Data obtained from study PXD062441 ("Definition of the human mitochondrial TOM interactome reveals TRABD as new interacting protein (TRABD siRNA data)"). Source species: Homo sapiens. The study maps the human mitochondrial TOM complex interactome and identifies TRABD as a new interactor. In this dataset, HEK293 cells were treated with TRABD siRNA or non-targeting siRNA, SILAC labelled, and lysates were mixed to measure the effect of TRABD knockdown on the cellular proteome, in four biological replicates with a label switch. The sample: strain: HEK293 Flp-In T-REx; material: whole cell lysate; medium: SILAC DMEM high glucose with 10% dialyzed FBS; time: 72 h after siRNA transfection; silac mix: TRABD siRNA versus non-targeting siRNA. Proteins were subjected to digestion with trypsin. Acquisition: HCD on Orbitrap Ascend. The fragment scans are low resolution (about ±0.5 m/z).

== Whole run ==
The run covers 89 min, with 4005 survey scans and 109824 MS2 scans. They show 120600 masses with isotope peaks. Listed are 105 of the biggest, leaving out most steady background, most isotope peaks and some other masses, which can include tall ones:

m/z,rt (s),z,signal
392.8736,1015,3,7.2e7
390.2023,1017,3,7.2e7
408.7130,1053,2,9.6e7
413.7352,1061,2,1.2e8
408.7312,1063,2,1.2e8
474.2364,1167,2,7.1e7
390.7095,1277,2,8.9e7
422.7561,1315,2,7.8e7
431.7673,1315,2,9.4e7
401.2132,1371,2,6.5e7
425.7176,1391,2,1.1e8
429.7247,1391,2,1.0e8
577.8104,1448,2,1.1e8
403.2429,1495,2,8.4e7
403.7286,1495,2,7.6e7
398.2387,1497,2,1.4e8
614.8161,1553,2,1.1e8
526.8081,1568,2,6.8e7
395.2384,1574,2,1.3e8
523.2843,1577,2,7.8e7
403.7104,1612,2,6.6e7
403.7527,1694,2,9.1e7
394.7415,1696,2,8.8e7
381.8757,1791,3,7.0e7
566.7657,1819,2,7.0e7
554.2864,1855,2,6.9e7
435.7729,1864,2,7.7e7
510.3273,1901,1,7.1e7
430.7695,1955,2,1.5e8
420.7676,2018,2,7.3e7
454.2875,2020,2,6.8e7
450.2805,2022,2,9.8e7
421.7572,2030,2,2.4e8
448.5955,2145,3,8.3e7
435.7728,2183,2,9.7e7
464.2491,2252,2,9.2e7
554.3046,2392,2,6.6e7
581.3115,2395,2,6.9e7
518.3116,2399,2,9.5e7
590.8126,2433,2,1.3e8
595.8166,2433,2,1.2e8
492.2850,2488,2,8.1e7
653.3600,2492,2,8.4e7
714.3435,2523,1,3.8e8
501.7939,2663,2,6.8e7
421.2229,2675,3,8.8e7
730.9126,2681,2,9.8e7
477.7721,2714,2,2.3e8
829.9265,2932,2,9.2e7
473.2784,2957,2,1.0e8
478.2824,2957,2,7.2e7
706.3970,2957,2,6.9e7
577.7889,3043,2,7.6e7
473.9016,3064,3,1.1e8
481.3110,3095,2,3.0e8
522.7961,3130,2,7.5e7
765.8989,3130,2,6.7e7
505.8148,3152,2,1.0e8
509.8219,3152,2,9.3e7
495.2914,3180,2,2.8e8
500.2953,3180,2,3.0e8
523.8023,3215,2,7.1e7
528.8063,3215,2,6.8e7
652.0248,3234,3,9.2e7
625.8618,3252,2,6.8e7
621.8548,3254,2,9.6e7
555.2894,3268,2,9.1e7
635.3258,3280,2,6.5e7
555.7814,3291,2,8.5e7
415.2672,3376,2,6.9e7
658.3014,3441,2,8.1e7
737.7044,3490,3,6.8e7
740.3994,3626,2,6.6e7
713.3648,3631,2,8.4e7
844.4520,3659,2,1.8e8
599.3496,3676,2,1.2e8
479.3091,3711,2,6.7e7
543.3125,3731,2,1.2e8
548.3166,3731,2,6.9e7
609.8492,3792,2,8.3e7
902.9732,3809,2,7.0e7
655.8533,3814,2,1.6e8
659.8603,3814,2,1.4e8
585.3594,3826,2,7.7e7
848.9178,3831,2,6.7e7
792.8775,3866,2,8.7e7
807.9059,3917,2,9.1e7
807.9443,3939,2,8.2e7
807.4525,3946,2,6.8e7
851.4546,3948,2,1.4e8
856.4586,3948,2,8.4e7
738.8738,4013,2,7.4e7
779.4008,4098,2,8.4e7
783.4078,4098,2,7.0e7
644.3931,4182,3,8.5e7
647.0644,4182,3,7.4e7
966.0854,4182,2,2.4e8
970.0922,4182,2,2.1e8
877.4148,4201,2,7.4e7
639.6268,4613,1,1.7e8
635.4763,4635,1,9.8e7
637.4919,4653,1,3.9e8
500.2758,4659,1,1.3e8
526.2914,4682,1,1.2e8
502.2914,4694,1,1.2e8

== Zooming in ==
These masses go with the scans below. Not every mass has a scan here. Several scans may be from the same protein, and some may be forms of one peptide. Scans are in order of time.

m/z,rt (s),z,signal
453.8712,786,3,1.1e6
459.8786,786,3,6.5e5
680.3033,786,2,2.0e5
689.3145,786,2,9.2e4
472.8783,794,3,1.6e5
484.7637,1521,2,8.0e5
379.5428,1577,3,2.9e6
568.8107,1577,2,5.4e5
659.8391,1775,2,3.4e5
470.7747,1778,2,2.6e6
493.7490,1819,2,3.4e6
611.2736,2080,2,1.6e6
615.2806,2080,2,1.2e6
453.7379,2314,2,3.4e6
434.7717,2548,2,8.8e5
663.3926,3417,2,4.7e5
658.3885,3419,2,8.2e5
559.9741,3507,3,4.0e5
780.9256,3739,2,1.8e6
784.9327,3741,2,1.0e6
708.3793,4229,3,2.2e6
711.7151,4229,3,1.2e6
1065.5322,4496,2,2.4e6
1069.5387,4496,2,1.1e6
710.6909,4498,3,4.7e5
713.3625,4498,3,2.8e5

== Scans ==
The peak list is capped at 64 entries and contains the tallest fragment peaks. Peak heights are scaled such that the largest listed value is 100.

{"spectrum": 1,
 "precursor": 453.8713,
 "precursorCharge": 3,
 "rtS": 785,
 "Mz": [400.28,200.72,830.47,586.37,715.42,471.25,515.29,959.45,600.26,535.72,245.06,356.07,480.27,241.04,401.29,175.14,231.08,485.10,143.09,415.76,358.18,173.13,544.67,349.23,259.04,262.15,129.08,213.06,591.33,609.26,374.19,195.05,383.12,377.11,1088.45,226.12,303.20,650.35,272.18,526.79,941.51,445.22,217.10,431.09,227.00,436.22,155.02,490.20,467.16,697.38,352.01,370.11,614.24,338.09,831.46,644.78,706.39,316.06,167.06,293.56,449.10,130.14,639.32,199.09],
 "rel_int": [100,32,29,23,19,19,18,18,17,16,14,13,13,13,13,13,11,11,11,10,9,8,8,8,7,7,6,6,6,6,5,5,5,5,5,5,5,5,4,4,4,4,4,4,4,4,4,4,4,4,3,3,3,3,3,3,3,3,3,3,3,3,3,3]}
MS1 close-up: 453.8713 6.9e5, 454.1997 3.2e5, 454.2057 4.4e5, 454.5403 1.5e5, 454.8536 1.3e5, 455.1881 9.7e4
Ion assignments: 143.09 (b2) | 175.14 (y1) | 200.72 (y3^2) | 272.18 (b3) | 303.20 (y2) | 349.23 (y6-H2O^2) | 358.18 (y6^2) | 400.28 (y3) | 401.29 (y3 isotope) | 415.76 (y7^2) | 471.25 (y8-H2O^2) | 480.27 (y8^2) | 515.29 (y4) | 535.72 (y9-H2O^2) | 544.67 (y9^2) | 586.37 (y5) | 600.26 (y10-H2O^2) | 609.26 (y10^2) | 644.78 (y11^2) | 697.38 (y6-H2O) | 715.42 (y6) | 830.47 (y7) | 831.46 (y7 isotope) | 959.45 (y8) | 1088.45 (y9)
Possible sequences:
1. AAEEEDEADPKR | 0.99

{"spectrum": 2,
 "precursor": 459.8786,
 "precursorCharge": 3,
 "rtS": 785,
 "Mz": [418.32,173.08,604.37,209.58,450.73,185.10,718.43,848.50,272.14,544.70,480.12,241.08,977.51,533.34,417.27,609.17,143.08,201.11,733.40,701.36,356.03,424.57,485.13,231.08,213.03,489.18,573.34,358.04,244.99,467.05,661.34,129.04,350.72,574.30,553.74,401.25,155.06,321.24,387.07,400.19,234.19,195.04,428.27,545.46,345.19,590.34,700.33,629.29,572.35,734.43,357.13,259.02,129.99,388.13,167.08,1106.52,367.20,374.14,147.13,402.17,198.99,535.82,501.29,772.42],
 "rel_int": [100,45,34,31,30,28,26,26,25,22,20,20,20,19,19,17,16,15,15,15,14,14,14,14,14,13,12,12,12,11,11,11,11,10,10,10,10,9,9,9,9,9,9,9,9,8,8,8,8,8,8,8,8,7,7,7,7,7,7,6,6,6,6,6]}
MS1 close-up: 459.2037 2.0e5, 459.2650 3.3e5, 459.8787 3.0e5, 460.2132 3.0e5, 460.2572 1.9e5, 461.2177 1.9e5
Compared with scan 1, this peptide measures about 18.02 Da heavier. Shared peaks include that scan's b2 and b3. Moved by the same mass, divided by the ion's charge: scan 1's y2 to 321.24, y3 to 418.32, y3^2 to 209.58, y4 to 533.34, y5 to 604.37.
Ion assignments: 143.08 (b2) | 167.08 (y1-H2O) | 185.10 (y1) | 209.58 (y3^2) | 272.14 (b3) | 321.24 (y2) | 367.20 (y6^2) | 401.25 (b4 or y3-NH3) | 418.32 (y3) | 489.18 (y8^2) | 533.34 (y4) | 553.74 (y9^2) | 604.37 (y5) | 733.40 (y6) | 734.43 (y6 isotope) | 848.50 (y7) | 977.51 (y8) | 1106.52 (y9)
Possible sequences:
1. AAEEEDEADPK[+8.0142]R[+10.0083] | 0.99

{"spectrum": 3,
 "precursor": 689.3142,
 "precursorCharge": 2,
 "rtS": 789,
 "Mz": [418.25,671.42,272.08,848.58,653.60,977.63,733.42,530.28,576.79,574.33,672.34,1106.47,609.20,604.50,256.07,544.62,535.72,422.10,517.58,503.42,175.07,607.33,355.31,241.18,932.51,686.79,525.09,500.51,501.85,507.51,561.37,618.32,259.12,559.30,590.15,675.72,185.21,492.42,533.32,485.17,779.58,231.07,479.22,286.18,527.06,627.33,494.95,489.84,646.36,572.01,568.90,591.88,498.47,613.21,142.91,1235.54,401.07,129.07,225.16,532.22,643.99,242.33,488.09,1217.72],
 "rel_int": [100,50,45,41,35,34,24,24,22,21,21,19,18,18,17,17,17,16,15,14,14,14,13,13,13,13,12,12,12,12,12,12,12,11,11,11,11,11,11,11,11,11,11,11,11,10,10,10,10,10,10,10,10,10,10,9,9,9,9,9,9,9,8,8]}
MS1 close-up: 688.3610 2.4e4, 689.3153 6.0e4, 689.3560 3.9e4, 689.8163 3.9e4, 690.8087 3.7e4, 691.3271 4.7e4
Same neutral mass as scan 2, in a different charge state and at about the same time. Shared peaks include that scan's y1, y3, y4, y5, y6, y7, y8 and y9.
Ion assignments: 185.21 (y1) | 272.08 (b3) | 401.07 (b4) | 418.25 (y3) | 530.28 (b5) | 533.32 (y4) | 604.50 (y5) | 618.32 (y10^2) | 627.33 (b6-H2O) | 653.60 (y11^2) | 733.42 (y6) | 848.58 (y7) | 977.63 (y8) | 1106.47 (y9) | 1235.54 (y10)
Possible sequences:
1. AAEEEDEADPK[+8.0142]R[+10.0083] | 0.99

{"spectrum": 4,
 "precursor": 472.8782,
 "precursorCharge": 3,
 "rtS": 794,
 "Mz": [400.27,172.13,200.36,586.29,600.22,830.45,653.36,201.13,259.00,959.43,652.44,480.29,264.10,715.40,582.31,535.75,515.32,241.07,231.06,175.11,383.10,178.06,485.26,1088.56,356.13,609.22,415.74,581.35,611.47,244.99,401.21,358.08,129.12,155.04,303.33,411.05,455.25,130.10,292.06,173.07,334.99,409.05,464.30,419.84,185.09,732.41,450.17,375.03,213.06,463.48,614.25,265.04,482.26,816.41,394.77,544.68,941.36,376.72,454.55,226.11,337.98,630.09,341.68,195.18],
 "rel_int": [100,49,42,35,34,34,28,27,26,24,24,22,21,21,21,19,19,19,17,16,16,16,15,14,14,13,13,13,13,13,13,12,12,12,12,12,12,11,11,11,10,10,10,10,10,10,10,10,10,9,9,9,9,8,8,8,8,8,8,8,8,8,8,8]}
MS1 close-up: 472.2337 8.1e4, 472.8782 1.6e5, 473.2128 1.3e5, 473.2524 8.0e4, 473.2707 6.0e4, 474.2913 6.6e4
Relative to scan 1, this peptide measures about 57.02 Da heavier. The peaks in common include scan 1's y6, y7, y7^2, y8, y8^2, y9, y9^2 and y10^2.
Ion assignments: 129.12 (b1) | 172.13 (a2) | 175.11 (y1) | 303.33 (y2) | 400.27 (y3) | 401.21 (y3 isotope) | 415.74 (y7^2) | 480.29 (y8^2) | 515.32 (y4) | 544.68 (y9^2) | 586.29 (y5) | 600.22 (y10-H2O^2) | 609.22 (y10^2) | 715.40 (y6) | 830.45 (y7) | 959.43 (y8) | 1088.56 (y9)
Possible sequences:
1. [+57.0215]-AAEEEDEADPKR | 0.80

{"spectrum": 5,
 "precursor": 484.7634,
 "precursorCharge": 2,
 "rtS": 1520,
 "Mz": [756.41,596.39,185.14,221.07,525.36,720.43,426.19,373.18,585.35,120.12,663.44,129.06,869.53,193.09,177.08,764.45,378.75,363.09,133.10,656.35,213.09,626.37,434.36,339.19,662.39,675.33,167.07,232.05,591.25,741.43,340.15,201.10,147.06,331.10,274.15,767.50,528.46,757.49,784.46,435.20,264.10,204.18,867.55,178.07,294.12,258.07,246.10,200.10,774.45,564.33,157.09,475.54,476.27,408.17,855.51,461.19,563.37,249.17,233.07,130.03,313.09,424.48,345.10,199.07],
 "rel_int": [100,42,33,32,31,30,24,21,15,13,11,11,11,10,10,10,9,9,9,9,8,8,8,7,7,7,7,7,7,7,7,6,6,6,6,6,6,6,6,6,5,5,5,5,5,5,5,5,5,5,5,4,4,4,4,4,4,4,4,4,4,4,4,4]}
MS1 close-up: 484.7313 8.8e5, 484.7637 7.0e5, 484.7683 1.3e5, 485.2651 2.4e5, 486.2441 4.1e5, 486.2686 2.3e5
Ion assignments: 185.14 (y1 or a2) | 213.09 (b2) | 339.19 (y3) | 373.18 (b3) | 378.75 (y7^2) | 408.17 (y4-H2O) | 426.19 (y4 or b4-H2O) | 525.36 (y5) | 596.39 (y6) | 756.41 (y7) | 757.49 (y7 isotope) | 784.46 (b8) | 869.53 (y8)
Possible sequences:
1. VLC[+57.0215]AVSGPR[+10.0083] | 0.99

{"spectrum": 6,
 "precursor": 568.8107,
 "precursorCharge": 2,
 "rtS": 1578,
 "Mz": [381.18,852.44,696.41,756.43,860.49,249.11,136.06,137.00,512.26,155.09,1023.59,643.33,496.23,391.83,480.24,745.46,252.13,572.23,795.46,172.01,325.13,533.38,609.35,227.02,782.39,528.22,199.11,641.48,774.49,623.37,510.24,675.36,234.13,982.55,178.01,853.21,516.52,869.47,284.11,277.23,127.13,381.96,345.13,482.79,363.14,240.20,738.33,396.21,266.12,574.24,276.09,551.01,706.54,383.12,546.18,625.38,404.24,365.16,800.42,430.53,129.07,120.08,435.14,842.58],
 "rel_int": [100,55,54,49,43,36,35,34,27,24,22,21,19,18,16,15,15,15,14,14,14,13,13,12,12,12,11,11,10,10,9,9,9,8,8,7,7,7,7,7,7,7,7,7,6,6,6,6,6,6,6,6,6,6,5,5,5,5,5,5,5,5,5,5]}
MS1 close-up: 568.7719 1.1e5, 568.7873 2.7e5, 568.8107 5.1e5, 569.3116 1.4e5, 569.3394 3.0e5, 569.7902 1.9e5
Ion assignments: 136.06 (Imm-Y) | 155.09 (y1) | 249.11 (a2) | 266.12 (y2-H2O) | 277.23 (b2) | 284.11 (y2) | 363.14 (y3-H2O) | 381.18 (y3) | 496.23 (y4) | 510.24 (b4-H2O) | 512.26 (y8^2) | 528.22 (b4) | 609.35 (y5) | 623.37 (b5-H2O) | 641.48 (b5) | 738.33 (b6-H2O) | 745.46 (y6) | 756.43 (b6) | 842.58 (y7-H2O) | 860.49 (y7) | 982.55 (b8) | 1023.59 (y8)
Possible sequences:
1. LYDK[+8.0142]IDPEK[+8.0142] | 0.99

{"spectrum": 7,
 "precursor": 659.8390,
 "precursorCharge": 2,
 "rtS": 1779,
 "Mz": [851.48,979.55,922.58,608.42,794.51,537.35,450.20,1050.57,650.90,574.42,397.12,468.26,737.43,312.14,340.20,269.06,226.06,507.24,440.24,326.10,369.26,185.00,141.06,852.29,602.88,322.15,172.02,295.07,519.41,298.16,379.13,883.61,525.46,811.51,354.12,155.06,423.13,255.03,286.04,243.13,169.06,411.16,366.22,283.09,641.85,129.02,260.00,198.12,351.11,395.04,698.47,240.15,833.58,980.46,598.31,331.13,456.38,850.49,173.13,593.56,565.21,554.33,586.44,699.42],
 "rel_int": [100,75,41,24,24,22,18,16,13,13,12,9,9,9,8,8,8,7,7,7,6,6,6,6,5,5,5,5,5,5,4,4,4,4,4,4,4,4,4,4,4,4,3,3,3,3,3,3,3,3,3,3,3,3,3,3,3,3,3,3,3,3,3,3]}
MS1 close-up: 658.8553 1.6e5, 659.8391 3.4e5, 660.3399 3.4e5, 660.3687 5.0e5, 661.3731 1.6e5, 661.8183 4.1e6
Ion assignments: 172.02 (b3) | 185.00 (y1) | 269.06 (b4) | 298.16 (y2) | 312.14 (a5) | 322.15 (b5-H2O) | 340.20 (b5) | 379.13 (b6-H2O) | 397.12 (b6) | 450.20 (b7-H2O) | 468.26 (b7) | 507.24 (b8-H2O) | 519.41 (y5-H2O) | 537.35 (y5) | 554.33 (a9) | 574.42 (y13^2) | 602.88 (y14^2) | 608.42 (y6) | 650.90 (p-H2O^2) | 737.43 (y7) | 794.51 (y8) | 851.48 (y9) | 852.29 (y9 isotope) | 922.58 (y10) | 979.55 (y11) | 980.46 (y11 isotope) | 1050.57 (y12)
Possible sequences:
1. GGGPAGAGGEAPAALR[+10.0083] | 0.99

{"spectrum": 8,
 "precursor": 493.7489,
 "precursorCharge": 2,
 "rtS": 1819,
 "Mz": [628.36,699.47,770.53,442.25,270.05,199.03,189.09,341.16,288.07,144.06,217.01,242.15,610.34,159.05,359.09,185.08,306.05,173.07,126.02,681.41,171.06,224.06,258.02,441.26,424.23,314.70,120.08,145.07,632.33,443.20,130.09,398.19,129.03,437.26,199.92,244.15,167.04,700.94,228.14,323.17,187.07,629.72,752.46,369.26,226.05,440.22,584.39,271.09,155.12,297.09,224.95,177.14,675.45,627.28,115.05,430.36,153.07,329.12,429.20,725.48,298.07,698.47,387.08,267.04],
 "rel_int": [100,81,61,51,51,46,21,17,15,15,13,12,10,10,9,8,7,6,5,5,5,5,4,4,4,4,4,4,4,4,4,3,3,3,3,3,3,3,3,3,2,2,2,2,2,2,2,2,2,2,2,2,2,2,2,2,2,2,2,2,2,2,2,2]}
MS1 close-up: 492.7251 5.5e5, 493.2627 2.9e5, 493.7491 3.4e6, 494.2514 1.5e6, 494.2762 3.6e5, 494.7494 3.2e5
Ion assignments: 159.05 (Imm-W) | 167.04 (y1-H2O) | 185.08 (y1) | 189.09 (a2) | 199.03 (b2-H2O) | 217.01 (b2) | 224.06 (y2-H2O) | 242.15 (y2) | 270.05 (b3-H2O) | 288.07 (b3) | 323.17 (y3-H2O) | 341.16 (y3) | 359.09 (b4) | 424.23 (y4-H2O) | 442.25 (y4) | 443.20 (y4 isotope) | 610.34 (y5-H2O) | 628.36 (y5) | 681.41 (y6-H2O) | 699.47 (y6) | 752.46 (y7-H2O) | 770.53 (y7)
Possible sequences:
1. DTAAWTVGR[+10.0083] | 0.99

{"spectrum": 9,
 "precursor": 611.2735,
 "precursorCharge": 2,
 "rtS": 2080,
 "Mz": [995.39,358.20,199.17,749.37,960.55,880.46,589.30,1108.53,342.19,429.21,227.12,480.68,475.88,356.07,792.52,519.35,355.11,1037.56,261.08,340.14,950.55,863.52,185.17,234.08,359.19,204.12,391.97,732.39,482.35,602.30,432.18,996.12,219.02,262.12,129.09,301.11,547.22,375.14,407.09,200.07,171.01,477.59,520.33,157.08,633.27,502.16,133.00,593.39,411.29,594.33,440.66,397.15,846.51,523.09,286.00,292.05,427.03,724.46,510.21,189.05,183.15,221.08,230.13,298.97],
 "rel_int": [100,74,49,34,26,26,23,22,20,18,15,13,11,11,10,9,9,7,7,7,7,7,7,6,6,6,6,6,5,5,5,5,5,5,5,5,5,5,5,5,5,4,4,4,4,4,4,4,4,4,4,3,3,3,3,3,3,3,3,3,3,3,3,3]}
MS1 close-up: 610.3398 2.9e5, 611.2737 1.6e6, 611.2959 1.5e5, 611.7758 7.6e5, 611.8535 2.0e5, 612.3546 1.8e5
Ion assignments: 129.09 (y1-H2O) | 199.17 (a2) | 204.12 (y2) | 227.12 (b2) | 261.08 (y3) | 340.14 (y4-H2O) | 342.19 (b3) | 358.20 (y4) | 359.19 (y4 isotope) | 411.29 (y5-H2O) | 429.21 (y5) | 589.30 (y6) | 602.30 (p-H2O^2) | 633.27 (b5) | 749.37 (y7) | 880.46 (y8) | 995.39 (y9) | 1108.53 (y10)
Possible sequences:
1. ILDMC[+57.0215]C[+57.0215]APGGK | 0.99

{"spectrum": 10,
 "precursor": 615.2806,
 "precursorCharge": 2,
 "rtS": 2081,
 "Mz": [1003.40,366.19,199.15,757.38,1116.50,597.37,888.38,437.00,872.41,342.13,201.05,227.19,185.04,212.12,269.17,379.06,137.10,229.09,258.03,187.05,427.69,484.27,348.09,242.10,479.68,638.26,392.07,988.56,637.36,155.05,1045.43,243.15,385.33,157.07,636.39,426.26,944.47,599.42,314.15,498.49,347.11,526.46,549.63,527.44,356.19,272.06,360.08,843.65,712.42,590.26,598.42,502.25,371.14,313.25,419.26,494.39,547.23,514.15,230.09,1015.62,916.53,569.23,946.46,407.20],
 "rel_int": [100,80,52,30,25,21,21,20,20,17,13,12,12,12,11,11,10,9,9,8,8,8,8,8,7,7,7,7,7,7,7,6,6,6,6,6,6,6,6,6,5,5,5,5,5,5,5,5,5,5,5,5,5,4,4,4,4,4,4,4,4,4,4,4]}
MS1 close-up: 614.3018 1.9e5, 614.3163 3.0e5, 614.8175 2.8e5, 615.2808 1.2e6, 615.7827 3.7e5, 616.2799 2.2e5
Relative to scan 9, the neutral mass is about 8.01 Da heavier. Recurring here: that scan's b2 and b3. Shifted by that mass: scan 9's y2 to 212.12, y3 to 269.17, y4 to 366.19, y6 to 597.37, y7 to 757.38.
Ion assignments: 137.10 (y1-H2O) | 155.05 (y1) | 199.15 (a2) | 212.12 (y2) | 227.19 (b2) | 269.17 (y3) | 314.15 (a3) | 342.13 (b3) | 366.19 (y4) | 379.06 (y7^2) | 419.26 (y5-H2O) | 502.25 (y9^2) | 597.37 (y6) | 598.42 (y6 isotope) | 757.38 (y7) | 888.38 (y8) | 1003.40 (y9) | 1116.50 (y10)
Possible sequences:
1. ILDMC[+57.0215]C[+57.0215]APGGK[+8.0142] | 0.99

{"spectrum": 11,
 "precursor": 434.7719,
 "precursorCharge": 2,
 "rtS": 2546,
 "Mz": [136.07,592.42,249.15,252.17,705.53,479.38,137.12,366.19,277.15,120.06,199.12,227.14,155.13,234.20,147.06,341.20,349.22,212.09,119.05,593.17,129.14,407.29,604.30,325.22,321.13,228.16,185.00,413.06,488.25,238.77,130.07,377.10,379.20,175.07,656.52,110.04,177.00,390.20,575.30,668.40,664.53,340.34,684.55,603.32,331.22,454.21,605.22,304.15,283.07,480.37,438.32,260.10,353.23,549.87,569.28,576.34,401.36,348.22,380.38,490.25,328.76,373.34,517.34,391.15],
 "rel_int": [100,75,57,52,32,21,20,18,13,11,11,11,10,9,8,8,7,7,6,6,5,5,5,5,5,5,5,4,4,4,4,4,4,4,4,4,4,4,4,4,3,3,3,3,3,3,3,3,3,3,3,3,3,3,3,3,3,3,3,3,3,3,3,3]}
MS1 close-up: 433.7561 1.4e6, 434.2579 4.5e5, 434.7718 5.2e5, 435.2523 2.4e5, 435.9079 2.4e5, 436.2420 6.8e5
Ion assignments: 155.13 (y1) | 234.20 (y2-H2O) | 249.15 (a2) | 252.17 (y2) | 277.15 (b2) | 348.22 (y3-H2O) | 349.22 (y3-NH3) | 366.19 (y3) | 390.20 (b3) | 479.38 (y4) | 480.37 (y4 isotope) | 592.42 (y5) | 705.53 (y6)
Possible sequences:
1. YLLLNPK[+8.0142] | 0.99

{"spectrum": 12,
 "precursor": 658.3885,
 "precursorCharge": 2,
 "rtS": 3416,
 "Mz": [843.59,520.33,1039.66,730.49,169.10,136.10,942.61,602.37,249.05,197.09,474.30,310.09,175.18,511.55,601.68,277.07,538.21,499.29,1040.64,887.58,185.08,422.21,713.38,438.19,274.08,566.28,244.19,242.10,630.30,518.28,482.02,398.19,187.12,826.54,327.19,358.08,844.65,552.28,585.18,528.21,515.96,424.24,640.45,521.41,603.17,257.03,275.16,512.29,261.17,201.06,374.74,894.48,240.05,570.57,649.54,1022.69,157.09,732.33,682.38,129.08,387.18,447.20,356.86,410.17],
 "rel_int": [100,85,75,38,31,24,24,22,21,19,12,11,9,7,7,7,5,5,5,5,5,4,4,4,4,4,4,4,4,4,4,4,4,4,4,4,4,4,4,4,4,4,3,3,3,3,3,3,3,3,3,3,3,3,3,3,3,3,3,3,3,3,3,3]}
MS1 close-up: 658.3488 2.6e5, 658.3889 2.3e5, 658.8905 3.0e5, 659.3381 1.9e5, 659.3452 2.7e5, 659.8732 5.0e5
Ion assignments: 136.10 (Imm-Y) | 175.18 (y1) | 249.05 (a2) | 474.30 (y4) | 520.33 (y9^2) | 602.37 (y5) | 730.49 (y6) | 826.54 (y7-NH3) | 843.59 (y7) | 844.65 (y7 isotope) | 942.61 (y8) | 1022.69 (y9-NH3) | 1039.66 (y9) | 1040.64 (y9 isotope)
Possible sequences:
1. LYPVLQQSLVR | 0.99

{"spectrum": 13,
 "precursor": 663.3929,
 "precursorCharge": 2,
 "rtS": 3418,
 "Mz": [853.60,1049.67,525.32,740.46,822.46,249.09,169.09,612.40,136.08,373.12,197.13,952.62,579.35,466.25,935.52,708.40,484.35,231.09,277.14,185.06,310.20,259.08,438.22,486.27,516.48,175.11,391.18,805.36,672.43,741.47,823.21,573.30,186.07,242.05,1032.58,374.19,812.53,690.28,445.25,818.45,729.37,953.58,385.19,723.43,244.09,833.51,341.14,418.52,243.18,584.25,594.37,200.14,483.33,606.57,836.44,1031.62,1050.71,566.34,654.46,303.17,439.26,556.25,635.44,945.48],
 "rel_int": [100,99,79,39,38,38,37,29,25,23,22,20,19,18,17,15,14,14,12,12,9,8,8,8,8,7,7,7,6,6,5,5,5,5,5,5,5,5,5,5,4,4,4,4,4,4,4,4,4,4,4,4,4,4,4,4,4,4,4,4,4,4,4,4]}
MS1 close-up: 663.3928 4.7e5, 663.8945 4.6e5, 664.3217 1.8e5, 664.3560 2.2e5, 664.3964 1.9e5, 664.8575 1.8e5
Against scan 12, this peptide measures about 10.01 Da heavier. Moved by the same mass: that scan's y1 to 185.06, y4 to 484.35, y5 to 612.40, y6 to 740.46, y7 to 853.60.
Ion assignments: 136.08 (Imm-Y) | 185.06 (y1) | 249.09 (a2) | 259.08 (b2-H2O) | 277.14 (b2) | 374.19 (b3) | 445.25 (a4) | 466.25 (y4-H2O) | 484.35 (y4) | 525.32 (y9^2) | 594.37 (y5-H2O) | 612.40 (y5) | 654.46 (p-H2O^2) | 723.43 (y6-NH3) | 740.46 (y6) | 741.47 (y6 isotope) | 836.44 (y7-NH3) | 853.60 (y7) | 935.52 (y8-NH3) | 952.62 (y8) | 953.58 (y8 isotope) | 1031.62 (y9-H2O) | 1032.58 (y9-NH3) | 1049.67 (y9) | 1050.71 (y9 isotope)
Possible sequences:
1. LYPVLQQSLVR[+10.0083] | 0.99

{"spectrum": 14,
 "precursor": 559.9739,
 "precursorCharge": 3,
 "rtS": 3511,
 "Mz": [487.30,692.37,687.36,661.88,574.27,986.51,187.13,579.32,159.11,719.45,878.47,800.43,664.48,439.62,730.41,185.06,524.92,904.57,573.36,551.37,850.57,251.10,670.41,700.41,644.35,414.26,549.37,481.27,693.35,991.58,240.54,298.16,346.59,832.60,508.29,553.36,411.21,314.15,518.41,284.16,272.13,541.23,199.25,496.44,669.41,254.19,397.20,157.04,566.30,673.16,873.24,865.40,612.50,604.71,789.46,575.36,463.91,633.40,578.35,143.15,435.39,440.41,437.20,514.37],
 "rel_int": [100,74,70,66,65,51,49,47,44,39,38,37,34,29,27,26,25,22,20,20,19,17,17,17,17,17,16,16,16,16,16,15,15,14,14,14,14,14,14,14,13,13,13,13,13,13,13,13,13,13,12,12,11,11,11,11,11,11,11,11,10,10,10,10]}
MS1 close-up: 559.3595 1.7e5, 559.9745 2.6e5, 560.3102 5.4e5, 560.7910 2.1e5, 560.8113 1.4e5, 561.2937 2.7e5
Ion assignments: 159.11 (Imm-W) | 185.06 (y1) | 397.20 (y4-NH3) | 414.26 (y4) | 487.30 (b8-H2O^2) | 496.44 (b8^2) | 508.29 (b4) | 551.37 (a5) | 574.27 (y5) | 575.36 (y5 isotope) | 579.32 (b5) | 687.36 (y6) | 692.37 (b6) | 693.35 (b6 isotope) | 800.43 (y7) | 878.47 (b7) | 986.51 (y8) | 991.58 (b8)
Possible sequences:
1. R[+10.0083]VNQAIWLLC[+57.0215]TGAR[+10.0083] | 0.99

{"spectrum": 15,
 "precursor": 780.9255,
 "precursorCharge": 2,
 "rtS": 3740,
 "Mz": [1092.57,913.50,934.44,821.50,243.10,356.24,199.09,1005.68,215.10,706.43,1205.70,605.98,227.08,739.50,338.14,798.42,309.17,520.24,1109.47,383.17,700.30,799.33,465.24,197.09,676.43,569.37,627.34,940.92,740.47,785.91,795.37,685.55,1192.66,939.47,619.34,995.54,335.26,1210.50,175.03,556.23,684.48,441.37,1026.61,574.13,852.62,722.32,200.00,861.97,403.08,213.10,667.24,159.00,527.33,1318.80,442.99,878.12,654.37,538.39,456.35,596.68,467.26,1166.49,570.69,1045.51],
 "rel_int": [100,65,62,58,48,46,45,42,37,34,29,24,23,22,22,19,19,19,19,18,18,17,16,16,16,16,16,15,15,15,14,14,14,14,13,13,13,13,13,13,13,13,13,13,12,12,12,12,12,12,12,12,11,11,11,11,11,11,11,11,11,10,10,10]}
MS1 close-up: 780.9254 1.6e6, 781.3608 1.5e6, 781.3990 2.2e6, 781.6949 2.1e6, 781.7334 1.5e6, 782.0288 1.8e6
Ion assignments: 215.10 (a2) | 243.10 (b2) | 335.26 (y3) | 338.14 (b3-H2O) | 356.24 (b3) | 441.37 (a4) | 520.24 (y5) | 538.39 (b5-H2O) | 556.23 (b5) | 619.34 (y6) | 627.34 (b6) | 706.43 (y7) | 722.32 (b7-H2O) | 821.50 (y8) | 934.44 (y9) | 1005.68 (y10) | 1092.57 (y11) | 1205.70 (y12) | 1318.80 (y13)
Possible sequences:
1. ELLLSAIDSVNATSK | 0.99

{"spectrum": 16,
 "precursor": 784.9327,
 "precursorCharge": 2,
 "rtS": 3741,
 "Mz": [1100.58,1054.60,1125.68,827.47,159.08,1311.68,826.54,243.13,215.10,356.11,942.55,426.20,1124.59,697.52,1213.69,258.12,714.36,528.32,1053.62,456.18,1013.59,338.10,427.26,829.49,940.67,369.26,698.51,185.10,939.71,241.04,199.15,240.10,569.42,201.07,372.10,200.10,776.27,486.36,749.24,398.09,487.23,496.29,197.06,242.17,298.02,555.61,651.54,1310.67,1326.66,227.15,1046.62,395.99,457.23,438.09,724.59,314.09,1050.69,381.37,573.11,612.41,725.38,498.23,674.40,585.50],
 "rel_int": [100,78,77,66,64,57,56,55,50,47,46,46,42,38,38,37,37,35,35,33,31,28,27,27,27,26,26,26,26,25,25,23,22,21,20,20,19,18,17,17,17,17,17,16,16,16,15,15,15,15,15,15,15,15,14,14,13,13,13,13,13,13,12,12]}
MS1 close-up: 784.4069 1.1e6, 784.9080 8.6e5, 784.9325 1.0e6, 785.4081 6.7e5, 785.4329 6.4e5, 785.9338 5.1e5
Against scan 15, this peptide measures about 8.01 Da heavier. Shared peaks include that scan's b2 and b3. Shifted by that mass: that scan's y5 to 528.32, y7 to 714.36, y8 to 829.49, y9 to 942.55, y10 to 1013.59.
Ion assignments: 215.10 (a2) | 242.17 (y2) | 243.13 (b2) | 356.11 (b3) | 528.32 (y5) | 714.36 (y7) | 776.27 (p-H2O^2) | 829.49 (y8) | 942.55 (y9) | 1013.59 (y10) | 1100.58 (y11) | 1213.69 (y12) | 1310.67 (b13-NH3) | 1326.66 (y13)
Possible sequences:
1. ELLLSAIDSVNATSK[+8.0142] | 0.99

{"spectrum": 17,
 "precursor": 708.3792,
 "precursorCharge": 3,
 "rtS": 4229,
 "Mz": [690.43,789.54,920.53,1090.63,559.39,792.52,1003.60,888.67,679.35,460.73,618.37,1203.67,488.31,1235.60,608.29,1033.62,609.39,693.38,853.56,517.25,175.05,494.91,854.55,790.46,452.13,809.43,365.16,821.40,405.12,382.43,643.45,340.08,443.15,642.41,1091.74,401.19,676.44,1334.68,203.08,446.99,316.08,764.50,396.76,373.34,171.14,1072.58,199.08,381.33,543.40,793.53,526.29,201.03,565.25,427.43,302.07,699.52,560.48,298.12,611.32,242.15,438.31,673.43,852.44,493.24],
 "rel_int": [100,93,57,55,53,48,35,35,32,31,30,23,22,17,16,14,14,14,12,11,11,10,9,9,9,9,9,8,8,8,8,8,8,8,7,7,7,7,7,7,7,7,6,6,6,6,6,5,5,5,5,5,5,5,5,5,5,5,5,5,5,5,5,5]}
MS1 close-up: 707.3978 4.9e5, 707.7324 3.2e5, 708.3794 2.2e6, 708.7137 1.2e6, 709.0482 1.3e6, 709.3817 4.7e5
Ion assignments: 175.05 (y1) | 365.16 (b3) | 396.76 (b7^2) | 401.19 (y3) | 460.73 (b8^2) | 488.31 (y4) | 493.24 (b4) | 517.25 (b9^2) | 559.39 (y5) | 560.48 (y5 isotope) | 608.29 (b5) | 618.37 (b11^2) | 673.43 (y6-NH3) | 679.35 (b6) | 690.43 (y6) | 789.54 (y7) | 790.46 (y7 isotope) | 792.52 (b7) | 793.53 (b7 isotope) | 809.43 (b15-H2O^2) | 888.67 (y8) | 920.53 (b8) | 1003.60 (y9) | 1033.62 (b9) | 1072.58 (y10-H2O) | 1090.63 (y10) | 1091.74 (y10 isotope) | 1203.67 (y11) | 1235.60 (b11) | 1334.68 (b12)
Possible sequences:
1. VQHQDALQISDVVMASLLR | 0.99

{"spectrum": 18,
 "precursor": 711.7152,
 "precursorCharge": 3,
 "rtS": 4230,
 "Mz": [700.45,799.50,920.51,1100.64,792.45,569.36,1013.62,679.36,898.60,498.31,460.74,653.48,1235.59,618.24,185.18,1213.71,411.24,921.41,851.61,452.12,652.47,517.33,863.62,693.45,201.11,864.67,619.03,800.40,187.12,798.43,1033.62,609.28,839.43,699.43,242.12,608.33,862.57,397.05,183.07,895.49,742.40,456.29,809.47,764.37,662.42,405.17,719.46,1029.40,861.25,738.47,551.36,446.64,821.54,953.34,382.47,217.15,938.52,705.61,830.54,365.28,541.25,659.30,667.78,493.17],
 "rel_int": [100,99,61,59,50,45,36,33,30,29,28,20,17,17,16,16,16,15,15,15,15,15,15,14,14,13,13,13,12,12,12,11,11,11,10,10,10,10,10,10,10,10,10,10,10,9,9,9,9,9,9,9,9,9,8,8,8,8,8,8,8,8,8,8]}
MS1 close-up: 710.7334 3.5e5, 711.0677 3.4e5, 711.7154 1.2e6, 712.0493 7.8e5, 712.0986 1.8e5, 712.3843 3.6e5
Compared with scan 17, the neutral mass is about 10.01 Da heavier. Shared peaks include that scan's b6, b7, b8, b8^2, b9, b9^2, b11 and b11^2. Shifted by that mass: that scan's y1 to 185.18, y3 to 411.24, y4 to 498.31, y5 to 569.36, y6 to 700.45.
Ion assignments: 183.07 (b3^2) | 185.18 (y1) | 365.28 (b3) | 411.24 (y3) | 460.74 (b8^2) | 498.31 (y4) | 517.33 (b9^2) | 569.36 (y5) | 608.33 (b5) | 618.24 (b11^2) | 662.42 (y12-H2O^2 or b6-NH3) | 667.78 (b12^2) | 679.36 (b6) | 700.45 (y6) | 792.45 (b7) | 799.50 (y7) | 800.40 (y7 isotope) | 809.47 (b15-H2O^2) | 898.60 (y8) | 920.51 (b8) | 921.41 (b8 isotope) | 1013.62 (y9) | 1033.62 (b9) | 1100.64 (y10) | 1213.71 (y11) | 1235.59 (b11)
Possible sequences:
1. VQHQDALQISDVVMASLLR[+10.0083] | 0.99

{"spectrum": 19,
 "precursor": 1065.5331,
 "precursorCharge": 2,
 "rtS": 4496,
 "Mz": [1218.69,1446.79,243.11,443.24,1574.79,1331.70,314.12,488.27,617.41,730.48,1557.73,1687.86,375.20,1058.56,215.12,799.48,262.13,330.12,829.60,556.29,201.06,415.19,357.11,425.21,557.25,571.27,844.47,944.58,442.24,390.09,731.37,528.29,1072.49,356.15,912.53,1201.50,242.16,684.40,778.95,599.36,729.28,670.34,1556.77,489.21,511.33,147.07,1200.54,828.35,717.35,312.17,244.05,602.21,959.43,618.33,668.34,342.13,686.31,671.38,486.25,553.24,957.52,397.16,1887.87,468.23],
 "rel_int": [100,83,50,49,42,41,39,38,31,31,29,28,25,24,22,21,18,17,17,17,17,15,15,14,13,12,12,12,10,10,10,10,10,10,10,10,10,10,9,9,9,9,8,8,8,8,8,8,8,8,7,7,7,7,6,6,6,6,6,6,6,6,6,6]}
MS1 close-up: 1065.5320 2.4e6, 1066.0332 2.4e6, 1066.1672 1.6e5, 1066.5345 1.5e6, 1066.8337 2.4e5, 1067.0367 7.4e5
Ion assignments: 147.07 (y1) | 215.12 (a2) | 243.11 (b2) | 262.13 (y2) | 314.12 (b3) | 375.20 (y3) | 415.19 (a4) | 425.21 (b4-H2O) | 443.24 (b4) | 488.27 (y4) | 489.21 (y4 isotope) | 528.29 (a5) | 556.29 (b5) | 599.36 (y5-H2O) | 617.41 (y5) | 618.33 (y5 isotope) | 684.40 (b6) | 730.48 (y6) | 731.37 (y6 isotope) | 778.95 (y13-H2O^2) | 799.48 (b7) | 829.60 (y7) | 844.47 (y14^2) | 912.53 (b8) | 944.58 (y8) | 1058.56 (y9) | 1072.49 (b9) | 1200.54 (y10-H2O) | 1201.50 (y10-NH3) | 1218.69 (y10) | 1331.70 (y11) | 1446.79 (y12) | 1556.77 (y13-H2O) | 1557.73 (y13-NH3) | 1574.79 (y13) | 1687.86 (y14) | 1887.87 (y16)
Possible sequences:
1. IEAELQDIC[+57.0215]NDVLELLDK | 0.99

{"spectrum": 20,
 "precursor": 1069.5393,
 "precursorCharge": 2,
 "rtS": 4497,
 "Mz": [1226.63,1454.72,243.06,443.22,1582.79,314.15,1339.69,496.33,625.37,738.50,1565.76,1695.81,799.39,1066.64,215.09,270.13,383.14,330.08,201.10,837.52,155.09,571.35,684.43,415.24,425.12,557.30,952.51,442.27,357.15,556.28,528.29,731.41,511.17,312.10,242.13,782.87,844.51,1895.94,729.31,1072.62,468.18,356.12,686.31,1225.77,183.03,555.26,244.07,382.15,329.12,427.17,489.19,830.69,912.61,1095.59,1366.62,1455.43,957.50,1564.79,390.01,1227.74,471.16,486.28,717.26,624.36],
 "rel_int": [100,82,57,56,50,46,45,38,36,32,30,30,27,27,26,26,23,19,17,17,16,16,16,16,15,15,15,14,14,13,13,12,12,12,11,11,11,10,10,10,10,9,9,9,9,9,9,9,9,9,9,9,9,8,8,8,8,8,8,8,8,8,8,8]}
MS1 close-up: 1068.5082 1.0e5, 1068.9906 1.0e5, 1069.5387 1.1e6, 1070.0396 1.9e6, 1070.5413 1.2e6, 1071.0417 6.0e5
Compared with scan 19, this peptide measures about 8.01 Da heavier. The peaks in common include scan 19's b2, b3, b4, b5, b6, b7, b8 and b9. Shifted by that mass: scan 19's y1 to 155.09, y2 to 270.13, y3 to 383.14, y4 to 496.33, y5 to 625.37.
Ion assignments: 155.09 (y1) | 215.09 (a2) | 243.06 (b2) | 270.13 (y2) | 314.15 (b3) | 383.14 (y3) | 415.24 (a4) | 425.12 (b4-H2O) | 443.22 (b4) | 496.33 (y4) | 528.29 (a5) | 556.28 (b5) | 625.37 (y5) | 684.43 (b6) | 738.50 (y6) | 782.87 (y13-H2O^2) | 799.39 (b7) | 837.52 (y7) | 912.61 (b8) | 952.51 (y8) | 1066.64 (y9) | 1072.62 (b9) | 1226.63 (y10) | 1227.74 (y10 isotope) | 1339.69 (y11) | 1454.72 (y12) | 1564.79 (y13-H2O) | 1565.76 (y13-NH3) | 1582.79 (y13) | 1695.81 (y14) | 1895.94 (y16)
Possible sequences:
1. IEAELQDIC[+57.0215]NDVLELLDK[+8.0142] | 0.99

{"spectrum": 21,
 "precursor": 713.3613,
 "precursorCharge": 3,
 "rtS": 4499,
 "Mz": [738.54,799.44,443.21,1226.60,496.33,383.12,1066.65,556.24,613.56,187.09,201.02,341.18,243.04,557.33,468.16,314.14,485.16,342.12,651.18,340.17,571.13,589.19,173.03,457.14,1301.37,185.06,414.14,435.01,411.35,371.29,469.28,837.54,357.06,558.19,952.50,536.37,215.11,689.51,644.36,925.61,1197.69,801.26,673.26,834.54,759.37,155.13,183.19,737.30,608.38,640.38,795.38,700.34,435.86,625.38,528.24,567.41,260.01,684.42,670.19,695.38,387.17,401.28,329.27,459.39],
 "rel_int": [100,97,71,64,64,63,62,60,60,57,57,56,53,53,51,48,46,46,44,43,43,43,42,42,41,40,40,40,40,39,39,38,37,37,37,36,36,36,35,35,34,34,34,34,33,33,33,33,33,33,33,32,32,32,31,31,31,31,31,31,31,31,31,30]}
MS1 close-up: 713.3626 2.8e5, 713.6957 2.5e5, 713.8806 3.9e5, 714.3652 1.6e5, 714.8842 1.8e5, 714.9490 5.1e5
Same neutral mass as scan 20, at another charge and at about the same time. The peaks in common include that scan's y3, y4, y5, y6, y7, y8, y9 and y10.
Ion assignments: 155.13 (y1) | 215.11 (a2) | 243.04 (b2) | 314.14 (b3) | 383.12 (y3) | 443.21 (b4) | 496.33 (y4) | 556.24 (b5) | 625.38 (y5) | 651.18 (b11^2) | 684.42 (b6) | 738.54 (y6) | 799.44 (b7) | 837.54 (y7) | 952.50 (y8) | 1066.65 (y9) | 1226.60 (y10)
Possible sequences:
1. IEAELQDIC[+57.0215]NDVLELLDK[+8.0142] | 0.99

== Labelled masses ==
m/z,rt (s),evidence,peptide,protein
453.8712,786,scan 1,AAEEEDEADPKR,PTMS
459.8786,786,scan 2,AAEEEDEADPK[+8.0142]R[+10.0083],PTMS
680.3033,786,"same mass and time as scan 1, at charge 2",AAEEEDEADPKR,PTMS
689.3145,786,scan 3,AAEEEDEADPK[+8.0142]R[+10.0083],PTMS
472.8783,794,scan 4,[+57.0215]-AAEEEDEADPKR (uncertain),"PTMS, if the peptide is right"
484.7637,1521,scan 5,VLC[+57.0215]AVSGPR[+10.0083],EXOSC6
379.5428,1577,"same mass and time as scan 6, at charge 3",LYDK[+8.0142]IDPEK[+8.0142],NDUFAB1
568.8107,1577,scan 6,LYDK[+8.0142]IDPEK[+8.0142],NDUFAB1
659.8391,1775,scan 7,GGGPAGAGGEAPAALR[+10.0083],EXOSC6
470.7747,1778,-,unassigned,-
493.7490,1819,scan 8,DTAAWTVGR[+10.0083],KPNB1
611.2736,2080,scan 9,ILDMC[+57.0215]C[+57.0215]APGGK,NOP2
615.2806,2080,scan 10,ILDMC[+57.0215]C[+57.0215]APGGK[+8.0142],NOP2
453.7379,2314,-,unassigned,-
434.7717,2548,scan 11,YLLLNPK[+8.0142],TCERG1
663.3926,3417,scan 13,LYPVLQQSLVR[+10.0083],EXOSC6
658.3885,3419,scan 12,LYPVLQQSLVR,EXOSC6
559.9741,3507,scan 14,R[+10.0083]VNQAIWLLC[+57.0215]TGAR[+10.0083],RPS5
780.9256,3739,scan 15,ELLLSAIDSVNATSK,NOP2
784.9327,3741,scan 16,ELLLSAIDSVNATSK[+8.0142],NOP2
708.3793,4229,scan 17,VQHQDALQISDVVMASLLR,KPNB1
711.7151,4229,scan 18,VQHQDALQISDVVMASLLR[+10.0083],KPNB1
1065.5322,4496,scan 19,IEAELQDIC[+57.0215]NDVLELLDK,YWHAB
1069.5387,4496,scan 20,IEAELQDIC[+57.0215]NDVLELLDK[+8.0142],YWHAB
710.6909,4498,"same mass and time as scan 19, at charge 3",IEAELQDIC[+57.0215]NDVLELLDK,YWHAB
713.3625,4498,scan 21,IEAELQDIC[+57.0215]NDVLELLDK[+8.0142],YWHAB

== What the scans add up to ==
- Scans 5, 7, 12 and 13: 3 peptides of Exosome complex component MTR3 (EXOSC6, Q5RKV6). These scans cover residues 62-70, 78-93 and 251-261 of its 272 residues.
- Scans 8, 17 and 18: 2 peptides of Importin subunit beta-1 (KPNB1, Q14974). These scans cover residues 426-434 and 595-613 of its 876 residues.
- Scans 9, 10, 15 and 16: 2 peptides of 28S rRNA (cytosine(4447)-C(5))-methyltransferase (NOP2, P46087). These scans cover residues 388-398 and 493-507 of its 812 residues.